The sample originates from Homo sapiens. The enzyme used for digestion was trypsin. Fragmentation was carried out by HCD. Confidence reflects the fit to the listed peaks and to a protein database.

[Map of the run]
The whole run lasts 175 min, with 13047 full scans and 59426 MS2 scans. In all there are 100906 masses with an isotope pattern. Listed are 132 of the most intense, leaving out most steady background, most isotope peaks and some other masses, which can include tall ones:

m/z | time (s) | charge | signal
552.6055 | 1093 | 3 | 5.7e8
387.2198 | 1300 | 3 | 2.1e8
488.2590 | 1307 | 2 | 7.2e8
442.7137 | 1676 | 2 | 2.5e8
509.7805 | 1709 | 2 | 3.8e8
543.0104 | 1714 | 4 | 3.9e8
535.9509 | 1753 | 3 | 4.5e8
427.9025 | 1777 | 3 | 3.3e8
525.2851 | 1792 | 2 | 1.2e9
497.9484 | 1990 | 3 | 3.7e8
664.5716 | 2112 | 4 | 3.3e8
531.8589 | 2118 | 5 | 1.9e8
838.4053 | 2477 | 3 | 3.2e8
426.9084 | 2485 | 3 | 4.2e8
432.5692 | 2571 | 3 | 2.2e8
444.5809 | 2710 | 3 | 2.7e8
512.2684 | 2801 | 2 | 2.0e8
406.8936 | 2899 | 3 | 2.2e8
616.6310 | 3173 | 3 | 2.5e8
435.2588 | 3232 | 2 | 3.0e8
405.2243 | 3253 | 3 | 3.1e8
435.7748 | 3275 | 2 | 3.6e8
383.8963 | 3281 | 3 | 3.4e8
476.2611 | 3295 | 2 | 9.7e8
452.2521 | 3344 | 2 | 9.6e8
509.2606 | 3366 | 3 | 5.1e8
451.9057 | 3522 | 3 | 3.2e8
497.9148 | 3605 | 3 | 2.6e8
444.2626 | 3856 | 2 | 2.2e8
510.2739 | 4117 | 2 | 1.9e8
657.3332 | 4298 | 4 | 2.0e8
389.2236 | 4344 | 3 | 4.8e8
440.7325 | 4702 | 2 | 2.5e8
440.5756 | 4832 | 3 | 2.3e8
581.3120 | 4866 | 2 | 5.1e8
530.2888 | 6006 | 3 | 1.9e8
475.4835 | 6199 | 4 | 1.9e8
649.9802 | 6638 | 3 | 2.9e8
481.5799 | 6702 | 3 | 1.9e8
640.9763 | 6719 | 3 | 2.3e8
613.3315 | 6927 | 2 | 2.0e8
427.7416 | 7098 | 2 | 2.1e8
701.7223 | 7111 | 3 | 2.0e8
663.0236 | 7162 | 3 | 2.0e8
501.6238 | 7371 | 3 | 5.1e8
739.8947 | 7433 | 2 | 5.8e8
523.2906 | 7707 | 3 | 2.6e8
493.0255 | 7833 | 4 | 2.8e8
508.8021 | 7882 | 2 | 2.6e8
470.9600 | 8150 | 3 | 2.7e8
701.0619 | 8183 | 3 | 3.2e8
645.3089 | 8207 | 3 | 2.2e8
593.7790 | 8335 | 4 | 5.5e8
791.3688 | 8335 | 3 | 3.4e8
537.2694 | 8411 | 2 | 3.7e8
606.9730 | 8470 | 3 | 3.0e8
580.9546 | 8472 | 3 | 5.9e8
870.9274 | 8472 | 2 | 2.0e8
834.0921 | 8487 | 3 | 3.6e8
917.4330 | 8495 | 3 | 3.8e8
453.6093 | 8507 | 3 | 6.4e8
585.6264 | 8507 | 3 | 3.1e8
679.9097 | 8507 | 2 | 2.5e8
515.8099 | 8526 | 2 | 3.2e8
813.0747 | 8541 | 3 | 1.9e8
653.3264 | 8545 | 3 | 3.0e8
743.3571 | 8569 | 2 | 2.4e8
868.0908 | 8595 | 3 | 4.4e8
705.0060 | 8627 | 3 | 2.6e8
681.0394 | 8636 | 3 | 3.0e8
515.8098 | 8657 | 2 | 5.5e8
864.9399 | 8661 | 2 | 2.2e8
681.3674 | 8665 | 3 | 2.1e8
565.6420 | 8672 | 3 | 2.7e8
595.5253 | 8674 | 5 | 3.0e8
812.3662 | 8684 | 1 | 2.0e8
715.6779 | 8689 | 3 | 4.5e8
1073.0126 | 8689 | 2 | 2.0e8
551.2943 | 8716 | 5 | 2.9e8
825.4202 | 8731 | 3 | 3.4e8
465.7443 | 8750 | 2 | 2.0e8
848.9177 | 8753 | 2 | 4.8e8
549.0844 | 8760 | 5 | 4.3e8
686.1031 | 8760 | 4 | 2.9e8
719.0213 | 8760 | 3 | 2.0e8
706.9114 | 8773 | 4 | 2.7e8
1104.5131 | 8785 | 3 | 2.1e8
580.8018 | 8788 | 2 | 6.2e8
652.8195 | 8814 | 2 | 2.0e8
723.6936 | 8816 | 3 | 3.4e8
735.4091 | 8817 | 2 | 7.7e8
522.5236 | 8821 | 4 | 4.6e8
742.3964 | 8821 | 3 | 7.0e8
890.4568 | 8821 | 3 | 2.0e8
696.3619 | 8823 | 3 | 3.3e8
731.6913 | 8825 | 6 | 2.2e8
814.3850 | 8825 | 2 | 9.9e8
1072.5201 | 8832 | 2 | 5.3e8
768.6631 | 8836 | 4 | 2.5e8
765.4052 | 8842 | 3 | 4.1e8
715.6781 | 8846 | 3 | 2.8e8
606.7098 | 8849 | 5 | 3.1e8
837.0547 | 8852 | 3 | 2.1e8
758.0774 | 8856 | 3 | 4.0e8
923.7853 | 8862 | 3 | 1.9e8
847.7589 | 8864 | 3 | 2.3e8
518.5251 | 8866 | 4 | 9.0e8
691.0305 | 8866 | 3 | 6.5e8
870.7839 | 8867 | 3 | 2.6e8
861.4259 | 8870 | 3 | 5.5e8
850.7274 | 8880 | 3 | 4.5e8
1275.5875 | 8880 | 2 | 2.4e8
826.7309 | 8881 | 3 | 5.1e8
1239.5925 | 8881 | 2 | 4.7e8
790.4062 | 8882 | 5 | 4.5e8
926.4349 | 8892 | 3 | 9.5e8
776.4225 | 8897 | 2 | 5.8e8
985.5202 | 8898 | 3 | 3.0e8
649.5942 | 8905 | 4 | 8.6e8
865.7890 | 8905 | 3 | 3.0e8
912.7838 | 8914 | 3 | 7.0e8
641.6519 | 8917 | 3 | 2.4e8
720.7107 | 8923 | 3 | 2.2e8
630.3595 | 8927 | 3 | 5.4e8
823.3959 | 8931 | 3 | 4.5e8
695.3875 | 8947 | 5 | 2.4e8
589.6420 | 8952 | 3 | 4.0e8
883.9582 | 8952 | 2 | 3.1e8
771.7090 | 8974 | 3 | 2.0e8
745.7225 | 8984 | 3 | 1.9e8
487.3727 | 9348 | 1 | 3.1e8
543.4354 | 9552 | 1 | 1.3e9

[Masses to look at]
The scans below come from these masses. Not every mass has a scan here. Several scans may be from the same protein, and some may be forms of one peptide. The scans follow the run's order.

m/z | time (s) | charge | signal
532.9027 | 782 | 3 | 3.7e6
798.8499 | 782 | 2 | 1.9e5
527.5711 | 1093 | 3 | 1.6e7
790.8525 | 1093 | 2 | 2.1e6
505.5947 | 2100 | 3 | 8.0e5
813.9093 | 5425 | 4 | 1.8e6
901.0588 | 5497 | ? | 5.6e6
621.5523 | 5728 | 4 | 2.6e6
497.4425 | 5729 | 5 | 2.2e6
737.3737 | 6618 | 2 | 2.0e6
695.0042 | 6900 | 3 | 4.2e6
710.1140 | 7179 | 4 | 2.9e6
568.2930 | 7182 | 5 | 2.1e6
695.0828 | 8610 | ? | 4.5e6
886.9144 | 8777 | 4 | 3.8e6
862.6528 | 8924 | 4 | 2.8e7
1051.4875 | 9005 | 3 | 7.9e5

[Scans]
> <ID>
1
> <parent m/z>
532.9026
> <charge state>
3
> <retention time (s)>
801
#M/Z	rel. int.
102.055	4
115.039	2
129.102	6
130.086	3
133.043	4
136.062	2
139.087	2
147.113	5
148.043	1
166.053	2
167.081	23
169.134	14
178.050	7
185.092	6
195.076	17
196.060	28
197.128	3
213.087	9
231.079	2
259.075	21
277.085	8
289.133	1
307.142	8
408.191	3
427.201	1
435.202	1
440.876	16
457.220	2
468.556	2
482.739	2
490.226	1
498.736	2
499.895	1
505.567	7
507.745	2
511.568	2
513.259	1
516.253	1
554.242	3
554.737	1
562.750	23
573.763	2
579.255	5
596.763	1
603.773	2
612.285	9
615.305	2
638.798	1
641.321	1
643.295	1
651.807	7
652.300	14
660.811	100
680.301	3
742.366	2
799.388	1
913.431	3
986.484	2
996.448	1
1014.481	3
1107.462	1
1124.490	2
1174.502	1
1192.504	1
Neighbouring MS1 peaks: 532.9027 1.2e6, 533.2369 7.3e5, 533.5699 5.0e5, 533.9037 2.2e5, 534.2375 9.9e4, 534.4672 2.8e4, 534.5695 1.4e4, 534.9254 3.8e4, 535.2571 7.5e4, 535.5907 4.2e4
Top hit: EM(ox)PVC(cam)RQTGNTC(cam)K (prob. 99%)
From: Synaptophysin (SYP, P08247)
Peak assignments: 147.113 y1, 307.142 y2, 408.191 y3, 579.255 y5, 680.301 y6, 482.739 y8^2, 1124.490 y9, 562.750 y9^2, 612.285 y10^2, 660.811 y11^2, 440.876 y11^3, 277.085 b2, 129.102 y1-18, 130.086 y1-17, 289.133 y2-18, 1107.462 y9-17, 554.242 y9-17^2, 603.773 y10-17^2, 651.807 y11-18^2, 652.300 y11-17^2, 213.087 b2-64, 259.075 b2-18, 102.055 a1, 511.568 p-64^3, 169.134 int. PV-28, 197.128 int. PV, 513.259 int. PVC(cam)R, 641.321 int. PVC(cam)RQ, 742.366 int. PVC(cam)RQT, 133.043 immonium C(cam)

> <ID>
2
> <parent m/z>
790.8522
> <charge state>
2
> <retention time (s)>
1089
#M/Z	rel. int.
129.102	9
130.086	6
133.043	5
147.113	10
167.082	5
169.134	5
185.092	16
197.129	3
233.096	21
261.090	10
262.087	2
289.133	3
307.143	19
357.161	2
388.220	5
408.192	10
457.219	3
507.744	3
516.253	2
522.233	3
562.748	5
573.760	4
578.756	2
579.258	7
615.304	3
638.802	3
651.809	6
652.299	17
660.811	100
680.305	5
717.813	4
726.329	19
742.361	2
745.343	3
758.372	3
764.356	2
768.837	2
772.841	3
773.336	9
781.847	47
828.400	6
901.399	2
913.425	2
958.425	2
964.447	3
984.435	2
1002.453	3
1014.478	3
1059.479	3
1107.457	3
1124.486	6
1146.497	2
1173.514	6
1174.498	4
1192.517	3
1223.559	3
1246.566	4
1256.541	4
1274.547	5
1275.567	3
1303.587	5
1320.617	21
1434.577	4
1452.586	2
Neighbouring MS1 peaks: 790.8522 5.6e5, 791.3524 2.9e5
Against scan 1, the neutral mass is about 16.00 Da lighter. Shared peaks include that scan's y1, y2, y3, y5, y6, y9, y9^2 and y11^2. Moved by the same mass: scan 1's b2 to 261.090.
Top hit: EMPVC(cam)RQTGNTC(cam)K (prob. 99%)
From: Synaptophysin (SYP, P08247)
Peak assignments: 147.113 y1, 307.143 y2, 408.192 y3, 522.233 y4, 579.258 y5, 680.305 y6, 964.447 y8, 1124.486 y9, 562.748 y9^2, 1223.559 y10, 1320.617 y11, 660.811 y11^2, 726.329 y12^2, 261.090 b2, 457.219 b4, 773.336 b6, 901.399 b7, 1002.453 b8, 1059.479 b9, 1173.514 b10, 1274.547 b11, 1434.577 b12, 717.813 b12^2, 129.102 y1-18, 130.086 y1-17, 289.133 y2-18, 1107.457 y9-17, 1303.587 y11-17, 651.809 y11-18^2, 652.299 y11-17^2, 984.435 b8-18, 578.756 b10-17^2, 1256.541 b11-18, 233.096 a2, 745.343 a6, 1246.566 a11, 781.847 p-18^2, 169.134 int. PV-28, 197.129 int. PV, 262.087 int. TC(cam), 357.161 int. PVC(cam), 742.361 int. PVC(cam)RQT, 133.043 immonium C(cam)

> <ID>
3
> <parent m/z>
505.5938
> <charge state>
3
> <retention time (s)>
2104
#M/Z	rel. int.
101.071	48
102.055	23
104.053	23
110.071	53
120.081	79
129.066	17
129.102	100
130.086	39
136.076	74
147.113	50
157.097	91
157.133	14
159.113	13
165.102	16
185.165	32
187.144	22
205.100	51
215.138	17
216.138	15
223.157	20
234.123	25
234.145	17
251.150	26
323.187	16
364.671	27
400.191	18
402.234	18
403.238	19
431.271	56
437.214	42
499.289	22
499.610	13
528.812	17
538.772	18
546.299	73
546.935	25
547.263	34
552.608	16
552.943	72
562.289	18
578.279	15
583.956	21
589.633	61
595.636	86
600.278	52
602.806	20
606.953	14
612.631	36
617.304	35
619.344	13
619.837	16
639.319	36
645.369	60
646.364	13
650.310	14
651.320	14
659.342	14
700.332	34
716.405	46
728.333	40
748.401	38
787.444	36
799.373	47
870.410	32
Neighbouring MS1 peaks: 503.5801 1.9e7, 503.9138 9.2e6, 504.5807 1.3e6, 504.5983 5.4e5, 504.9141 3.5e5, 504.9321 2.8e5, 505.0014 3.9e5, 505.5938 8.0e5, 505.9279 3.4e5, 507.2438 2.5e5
Top hit: HLGEYQAAVDGARK (prob. 99%)
From: Clathrin heavy chain 1 (CLTC, Q00610)
Peak assignments: 147.113 y1, 431.271 y4, 216.138 y4^2, 546.299 y5, 645.369 y6, 323.187 y6^2, 716.405 y7, 787.444 y8, 251.150 b2, 437.214 b4, 600.278 b5, 728.333 b6, 364.671 b6^2, 799.373 b7, 400.191 b7^2, 870.410 b8, 129.102 y1-18, 130.086 y1-17, 223.157 a2, 101.071 immonium Q, 102.055 immonium E, 110.071 immonium H, 136.076 immonium Y

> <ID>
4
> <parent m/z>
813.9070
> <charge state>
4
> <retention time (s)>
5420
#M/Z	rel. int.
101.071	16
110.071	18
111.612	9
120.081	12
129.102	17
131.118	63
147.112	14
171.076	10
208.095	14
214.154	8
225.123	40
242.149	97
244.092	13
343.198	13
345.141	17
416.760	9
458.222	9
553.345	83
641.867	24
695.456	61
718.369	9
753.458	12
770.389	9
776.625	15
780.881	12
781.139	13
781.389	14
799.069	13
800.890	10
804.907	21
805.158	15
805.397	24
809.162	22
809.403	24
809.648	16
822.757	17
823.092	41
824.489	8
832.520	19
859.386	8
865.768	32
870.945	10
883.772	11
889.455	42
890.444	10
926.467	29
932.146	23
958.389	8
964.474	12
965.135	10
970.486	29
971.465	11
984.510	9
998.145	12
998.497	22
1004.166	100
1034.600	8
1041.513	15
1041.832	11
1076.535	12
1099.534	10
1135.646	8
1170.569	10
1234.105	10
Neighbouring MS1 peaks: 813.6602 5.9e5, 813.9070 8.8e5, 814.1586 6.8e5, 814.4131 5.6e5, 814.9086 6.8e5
Top hit: LQTDQAEASRPQWGTQGDFTTTHPRPVVK selected as M+1 (prob. 30%)
From: Calcium-dependent secretion activator 2 (CADPS2, Q86UW7), if the peptide is right
Peak assignments: 147.112 y1, 695.456 y6, 832.520 y7, 416.760 y7^2, 1034.600 y9, 1135.646 y10, 641.867 y11^2, 870.945 y16^2, 1076.535 y19^2, 799.069 y21^3, 822.757 y22^3, 865.768 y23^3, 889.455 y24^3, 932.146 y25^3, 970.486 y26^3, 1004.166 y27^3, 242.149 b2, 343.198 b3, 458.222 b4, 129.102 y1-18, 225.123 b2-17, 214.154 a2, 809.162 p-18^4, 809.403 p-17^4, 244.092 int. DQ, 345.141 int. QTD, 101.071 immonium Q, 110.071 immonium H, 120.081 immonium F, 809.648 p-17^4+i, 823.092 y22^3+i

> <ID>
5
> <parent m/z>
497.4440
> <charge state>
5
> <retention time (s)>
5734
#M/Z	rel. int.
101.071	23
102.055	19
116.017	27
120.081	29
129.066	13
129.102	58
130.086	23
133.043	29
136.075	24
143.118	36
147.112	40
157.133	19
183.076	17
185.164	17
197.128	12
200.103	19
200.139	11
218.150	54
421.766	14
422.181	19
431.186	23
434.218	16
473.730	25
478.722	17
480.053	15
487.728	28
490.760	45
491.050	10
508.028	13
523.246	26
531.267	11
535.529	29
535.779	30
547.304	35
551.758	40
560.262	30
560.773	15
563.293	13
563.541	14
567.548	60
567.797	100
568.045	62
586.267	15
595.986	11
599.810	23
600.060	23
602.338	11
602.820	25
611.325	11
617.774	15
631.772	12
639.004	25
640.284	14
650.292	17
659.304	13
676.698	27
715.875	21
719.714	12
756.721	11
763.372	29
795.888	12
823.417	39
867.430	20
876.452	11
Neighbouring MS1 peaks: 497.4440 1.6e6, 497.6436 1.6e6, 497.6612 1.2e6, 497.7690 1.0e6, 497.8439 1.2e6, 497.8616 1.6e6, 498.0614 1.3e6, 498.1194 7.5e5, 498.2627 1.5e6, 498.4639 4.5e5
Top hit: MFDRHSSLAGC(cam)QIINYRTDAK (prob. 99%)
From: Clathrin heavy chain 1 (CLTC, Q00610)
Peak assignments: 147.112 y1, 218.150 y2, 867.430 y7, 490.760 y8^2, 547.304 y9^2, 431.186 b7^2, 487.728 b8^2, 523.246 b9^2, 551.758 b10^2, 631.772 b11^2, 129.102 y1-18, 130.086 y1-17, 200.139 y2-18, 602.820 y10-17^2, 422.181 b7-18^2, 478.722 b8-18^2, 101.071 immonium Q, 120.081 immonium F, 133.043 immonium C(cam), 136.075 immonium Y

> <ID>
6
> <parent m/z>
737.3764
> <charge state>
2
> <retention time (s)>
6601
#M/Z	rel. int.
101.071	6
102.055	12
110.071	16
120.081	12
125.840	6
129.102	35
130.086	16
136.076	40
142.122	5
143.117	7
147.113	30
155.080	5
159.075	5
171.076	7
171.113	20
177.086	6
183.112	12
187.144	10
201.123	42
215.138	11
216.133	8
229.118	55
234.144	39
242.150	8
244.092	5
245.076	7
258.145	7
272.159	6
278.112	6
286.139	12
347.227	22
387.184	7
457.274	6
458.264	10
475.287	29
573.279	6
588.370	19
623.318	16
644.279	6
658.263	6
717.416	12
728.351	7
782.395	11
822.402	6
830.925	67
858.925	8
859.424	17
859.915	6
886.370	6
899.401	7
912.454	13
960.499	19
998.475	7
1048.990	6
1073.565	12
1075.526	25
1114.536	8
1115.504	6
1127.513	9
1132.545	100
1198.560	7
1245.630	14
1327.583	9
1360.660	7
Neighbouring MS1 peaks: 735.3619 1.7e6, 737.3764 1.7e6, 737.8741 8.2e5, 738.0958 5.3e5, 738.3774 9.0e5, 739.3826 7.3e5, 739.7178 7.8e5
Top hit: LDIGDENEIQLSK (prob. 99%)
From: Calcium-dependent secretion activator 2 (CADPS2, Q86UW7)
Peak assignments: 147.113 y1, 234.144 y2, 347.227 y3, 475.287 y4, 588.370 y5, 717.416 y6, 960.499 y8, 1075.526 y9, 1132.545 y10, 1245.630 y11, 623.318 y11^2, 1360.660 y12, 229.118 b2, 886.370 b8, 1127.513 b10, 129.102 y1-18, 130.086 y1-17, 216.133 y2-18, 457.274 y4-18, 458.264 y4-17, 1114.536 y10-18, 201.123 a2, 143.117 int. IG-28, 171.113 int. IG, 242.150 int. IQ, 244.092 int. EN, 245.076 int. DE, 286.139 int. DIG, 101.071 immonium Q, 102.055 immonium E

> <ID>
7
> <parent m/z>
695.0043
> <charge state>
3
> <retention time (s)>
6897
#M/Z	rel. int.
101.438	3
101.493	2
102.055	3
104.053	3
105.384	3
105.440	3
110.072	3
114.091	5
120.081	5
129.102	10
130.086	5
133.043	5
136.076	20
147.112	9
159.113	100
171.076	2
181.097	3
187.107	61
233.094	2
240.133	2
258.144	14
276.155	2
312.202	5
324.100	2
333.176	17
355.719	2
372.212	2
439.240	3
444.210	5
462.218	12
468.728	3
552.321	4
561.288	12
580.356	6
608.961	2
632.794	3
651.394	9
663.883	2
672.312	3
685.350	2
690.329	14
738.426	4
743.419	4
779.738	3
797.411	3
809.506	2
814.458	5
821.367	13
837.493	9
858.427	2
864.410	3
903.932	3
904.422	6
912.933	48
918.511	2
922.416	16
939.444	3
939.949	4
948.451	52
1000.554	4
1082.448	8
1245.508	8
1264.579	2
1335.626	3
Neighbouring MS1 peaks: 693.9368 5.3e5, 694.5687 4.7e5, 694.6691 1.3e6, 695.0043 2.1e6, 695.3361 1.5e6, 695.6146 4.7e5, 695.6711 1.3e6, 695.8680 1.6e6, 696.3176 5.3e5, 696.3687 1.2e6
Top hit: SVAPNRIVYC(cam)TMEVEGEK selected as M+1 (prob. 99%)
From: Calcium-dependent secretion activator 2 (CADPS2, Q86UW7)
Peak assignments: 147.112 y1, 276.155 y2, 333.176 y3, 462.218 y4, 561.288 y5, 690.329 y6, 821.367 y7, 922.416 y8, 1082.448 y9, 1245.508 y10, 864.410 y14^2, 912.933 y15^2, 608.961 y15^3, 948.451 y16^2, 187.107 b2, 258.144 b3, 738.426 b7, 837.493 b8, 1000.554 b9, 903.932 b16^2, 129.102 y1-18, 130.086 y1-17, 444.210 y4-18, 672.312 y6-18, 939.444 y16-18^2, 240.133 b3-18, 159.113 a2, 233.094 int. TM, 324.100 int. YC(cam), 439.240 int. APNR, 580.356 int. PNRIV, 743.419 int. PNRIVY, 102.055 immonium E, 104.053 immonium M, 133.043 immonium C(cam), 136.076 immonium Y, 939.949 y16-18^2+i

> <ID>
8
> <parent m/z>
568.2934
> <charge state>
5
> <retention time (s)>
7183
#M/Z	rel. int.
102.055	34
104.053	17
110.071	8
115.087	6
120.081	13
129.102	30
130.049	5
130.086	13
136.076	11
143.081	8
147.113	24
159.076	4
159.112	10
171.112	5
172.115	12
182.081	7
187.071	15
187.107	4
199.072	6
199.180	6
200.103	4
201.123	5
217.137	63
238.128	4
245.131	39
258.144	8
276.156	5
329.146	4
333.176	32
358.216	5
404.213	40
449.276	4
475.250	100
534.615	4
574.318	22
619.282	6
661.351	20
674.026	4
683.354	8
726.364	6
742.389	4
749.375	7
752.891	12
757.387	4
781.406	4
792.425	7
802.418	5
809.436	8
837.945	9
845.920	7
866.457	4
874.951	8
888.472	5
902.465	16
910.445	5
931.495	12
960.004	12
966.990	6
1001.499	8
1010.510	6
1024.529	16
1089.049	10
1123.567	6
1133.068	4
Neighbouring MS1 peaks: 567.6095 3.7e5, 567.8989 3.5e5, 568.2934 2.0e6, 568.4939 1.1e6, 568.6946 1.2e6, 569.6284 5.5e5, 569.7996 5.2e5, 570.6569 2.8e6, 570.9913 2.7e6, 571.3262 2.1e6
Top hit: MLISSIKEKYPSHSFIGEESVAAGEK (prob. 99%)
From: Inositol monophosphatase 1 (IMPA1, P29218)
Peak assignments: 147.113 y1, 276.156 y2, 333.176 y3, 404.213 y4, 475.250 y5, 238.128 y5^2, 574.318 y6, 661.351 y7, 245.131 b2, 358.216 b3, 534.615 b14^3, 874.951 b15^2, 931.495 b16^2, 960.004 b17^2, 1024.529 b18^2, 683.354 b18^3, 1089.049 b19^2, 726.364 b19^3, 129.102 y1-18, 130.086 y1-17, 258.144 y2-18, 1123.567 b20-18^2, 217.137 a2, 115.087 int. AA-28, 143.081 int. AA, 159.076 int. GE-28, 159.112 int. SV-28, 171.112 int. IG, 187.071 int. GE, 187.107 int. SV, 200.103 int. AAG, 201.123 int. IS, 329.146 int. AAGE, 102.055 immonium E, 104.053 immonium M, 110.071 immonium H, 120.081 immonium F, 136.076 immonium Y

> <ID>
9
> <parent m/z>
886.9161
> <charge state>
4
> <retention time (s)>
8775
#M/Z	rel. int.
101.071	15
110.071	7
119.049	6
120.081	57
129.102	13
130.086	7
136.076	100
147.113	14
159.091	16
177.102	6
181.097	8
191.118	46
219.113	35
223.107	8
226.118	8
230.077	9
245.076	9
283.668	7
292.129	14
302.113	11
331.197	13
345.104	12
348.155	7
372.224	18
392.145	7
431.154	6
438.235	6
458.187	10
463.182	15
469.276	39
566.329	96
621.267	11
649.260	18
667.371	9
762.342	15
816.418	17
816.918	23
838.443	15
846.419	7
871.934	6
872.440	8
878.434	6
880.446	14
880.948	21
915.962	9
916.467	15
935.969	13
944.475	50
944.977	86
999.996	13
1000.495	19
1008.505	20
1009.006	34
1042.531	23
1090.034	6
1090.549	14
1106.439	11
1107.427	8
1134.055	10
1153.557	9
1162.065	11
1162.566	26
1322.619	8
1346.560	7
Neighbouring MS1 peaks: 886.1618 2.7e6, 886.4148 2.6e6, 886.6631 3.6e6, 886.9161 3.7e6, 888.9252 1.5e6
Top hit: AFEDWLNDDLGSYQGAQGNRYVGFGNTPPPQK selected as M+3 (prob. 95%)
From: ADP-ribosylation factor GTPase-activating protein 1 (ARFGAP1, Q8N6T3)
Peak assignments: 147.113 y1, 372.224 y3, 469.276 y4, 566.329 y5, 283.668 y5^2, 667.371 y6, 838.443 y8, 1042.531 y10, 816.418 y15^2, 880.446 y16^2, 915.962 y17^2, 944.475 y18^2, 1008.505 y19^2, 1090.034 y20^2, 1162.065 y22^2, 219.113 b2, 348.155 b3, 463.182 b4, 649.260 b5, 762.342 b6, 1106.439 b9, 129.102 y1-18, 130.086 y1-17, 871.934 y16-17^2, 935.969 y18-17^2, 999.996 y19-17^2, 1153.557 y22-17^2, 1346.560 b12-17, 191.118 a2, 621.267 a5, 226.118 int. PQ, 230.077 int. ND, 245.076 int. ED, 292.129 int. YQ, 302.113 int. DW, 345.104 int. NDD, 392.145 int. FED, 431.154 int. EDW, 458.187 int. LNDD, 101.071 immonium Q, 120.081 immonium F, 136.076 immonium Y, 159.091 immonium W, 816.918 y15^2+i, 872.440 y16-17^2+i, 880.948 y16^2+i, 916.467 y17^2+i, 944.977 y18^2+i, 1000.495 y19-17^2+i, 1009.006 y19^2+i, 1162.566 y22^2+i

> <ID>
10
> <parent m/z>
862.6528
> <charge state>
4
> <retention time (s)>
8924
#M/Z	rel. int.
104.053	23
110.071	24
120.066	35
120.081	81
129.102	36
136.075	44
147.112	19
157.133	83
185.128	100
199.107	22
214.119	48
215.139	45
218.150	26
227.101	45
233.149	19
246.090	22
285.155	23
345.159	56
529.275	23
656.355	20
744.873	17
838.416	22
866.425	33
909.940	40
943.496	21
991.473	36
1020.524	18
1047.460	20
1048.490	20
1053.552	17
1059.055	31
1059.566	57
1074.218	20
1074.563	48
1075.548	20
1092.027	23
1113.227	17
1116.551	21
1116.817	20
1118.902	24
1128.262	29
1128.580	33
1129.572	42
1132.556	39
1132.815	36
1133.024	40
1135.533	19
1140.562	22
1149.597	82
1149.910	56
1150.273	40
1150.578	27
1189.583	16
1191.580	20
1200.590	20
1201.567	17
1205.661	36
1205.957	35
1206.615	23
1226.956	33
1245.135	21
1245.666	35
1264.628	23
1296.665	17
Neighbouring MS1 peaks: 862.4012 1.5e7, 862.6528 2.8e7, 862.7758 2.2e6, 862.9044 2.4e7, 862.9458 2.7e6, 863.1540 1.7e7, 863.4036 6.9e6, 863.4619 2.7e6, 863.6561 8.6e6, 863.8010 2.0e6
Top hit: KEDDFLNNAMSSLYSGWSSFTTGASRFASAAK selected as M+1 (prob. 60%)
From: ADP-ribosylation factor GTPase-activating protein 1 (ARFGAP1, Q8N6T3), if the peptide is right
Peak assignments: 147.112 y1, 218.150 y2, 744.873 y15^2, 866.425 y17^2, 909.940 y18^2, 991.473 y19^2, 129.102 y1-18, 1149.597 y12-18, 1150.578 y12-17, 1296.665 y13-18, 104.053 immonium M, 120.081 immonium F, 136.075 immonium Y

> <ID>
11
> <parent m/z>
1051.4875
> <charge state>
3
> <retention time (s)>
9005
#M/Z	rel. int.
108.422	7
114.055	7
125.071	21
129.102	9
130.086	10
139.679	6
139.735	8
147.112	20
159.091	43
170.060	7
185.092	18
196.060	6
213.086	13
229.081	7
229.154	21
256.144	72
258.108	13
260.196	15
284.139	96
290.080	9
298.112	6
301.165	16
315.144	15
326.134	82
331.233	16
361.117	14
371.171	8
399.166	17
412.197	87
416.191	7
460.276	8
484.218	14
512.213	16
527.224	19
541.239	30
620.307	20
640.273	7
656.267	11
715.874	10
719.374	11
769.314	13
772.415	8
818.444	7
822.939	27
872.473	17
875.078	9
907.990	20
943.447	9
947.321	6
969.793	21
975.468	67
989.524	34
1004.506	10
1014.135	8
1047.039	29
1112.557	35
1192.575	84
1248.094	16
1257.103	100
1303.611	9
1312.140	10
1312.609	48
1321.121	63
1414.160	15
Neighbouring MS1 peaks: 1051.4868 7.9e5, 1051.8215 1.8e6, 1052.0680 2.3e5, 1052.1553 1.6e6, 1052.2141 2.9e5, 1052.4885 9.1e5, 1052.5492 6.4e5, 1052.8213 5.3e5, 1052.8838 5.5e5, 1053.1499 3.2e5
Top hit: (ac)-ADPWQEC(cam)MDYAVTLARQAGEVVC(cam)EAIK (prob. 99%)
From: Inositol monophosphatase 1 (IMPA1, P29218)
Peak assignments: 147.112 y1, 260.196 y2, 331.233 y3, 460.276 y4, 620.307 y5, 719.374 y6, 818.444 y7, 1004.506 y9, 715.874 y13^2, 772.415 y14^2, 822.939 y15^2, 872.473 y16^2, 907.990 y17^2, 989.524 y18^2, 1047.039 y19^2, 1112.557 y20^2, 1192.575 y21^2, 1257.103 y22^2, 1321.121 y23^2, 1414.160 y24^2, 975.468 y25^3, 114.055 b1, 229.081 b2, 326.134 b3, 512.213 b4, 640.273 b5, 769.314 b6, 129.102 y1-18, 130.086 y1-17, 1248.094 y22-18^2, 1312.609 y23-17^2, 484.218 a4, 185.092 int. DP-28, 213.086 int. DP, 256.144 int. PW-28, 258.108 int. QE, 284.139 int. PW, 290.080 int. EC(cam), 315.144 int. WQ, 361.117 int. C(cam)EA, 399.166 int. DPW, 412.197 int. PWQ, 527.224 int. DPWQ, 541.239 int. PWQE, 159.091 immonium W

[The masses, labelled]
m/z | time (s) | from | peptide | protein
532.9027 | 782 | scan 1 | EM(ox)PVC(cam)RQTGNTC(cam)K | SYP
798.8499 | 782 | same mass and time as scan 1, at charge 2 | EM(ox)PVC(cam)RQTGNTC(cam)K | SYP
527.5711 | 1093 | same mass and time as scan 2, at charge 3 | EMPVC(cam)RQTGNTC(cam)K | SYP
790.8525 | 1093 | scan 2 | EMPVC(cam)RQTGNTC(cam)K | SYP
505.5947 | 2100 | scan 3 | HLGEYQAAVDGARK | CLTC
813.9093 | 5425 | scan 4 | LQTDQAEASRPQWGTQGDFTTTHPRPVVK selected as M+1 (only a guess) | CADPS2, if the peptide is right
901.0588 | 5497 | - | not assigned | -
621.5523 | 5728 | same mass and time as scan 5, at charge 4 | MFDRHSSLAGC(cam)QIINYRTDAK | CLTC
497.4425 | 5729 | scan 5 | MFDRHSSLAGC(cam)QIINYRTDAK | CLTC
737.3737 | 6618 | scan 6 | LDIGDENEIQLSK | CADPS2
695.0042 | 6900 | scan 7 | SVAPNRIVYC(cam)TMEVEGEK selected as M+1 | CADPS2
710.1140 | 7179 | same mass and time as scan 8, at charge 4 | MLISSIKEKYPSHSFIGEESVAAGEK | IMPA1
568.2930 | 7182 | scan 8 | MLISSIKEKYPSHSFIGEESVAAGEK | IMPA1
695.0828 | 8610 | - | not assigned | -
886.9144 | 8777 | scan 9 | AFEDWLNDDLGSYQGAQGNRYVGFGNTPPPQK selected as M+3 | ARFGAP1
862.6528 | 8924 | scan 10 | KEDDFLNNAMSSLYSGWSSFTTGASRFASAAK selected as M+1 (uncertain) | ARFGAP1, if the peptide is right
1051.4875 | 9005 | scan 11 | (ac)-ADPWQEC(cam)MDYAVTLARQAGEVVC(cam)EAIK | IMPA1

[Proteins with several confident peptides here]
- Scans 3 and 5: 2 peptides of Clathrin heavy chain 1 (CLTC, Q00610). These scans cover residues 141-161 and 1233-1246 of its 1675 residues.
- Scans 6 and 7: 2 peptides of Calcium-dependent secretion activator 2 (CADPS2, Q86UW7). These scans cover residues 346-358 and 379-396 of its 1296 residues. Scan 4 may belong here too.
- Scans 8 and 11: 2 peptides of Inositol monophosphatase 1 (IMPA1, P29218). These scans cover residues 2-28 and 53-78 of its 277 residues.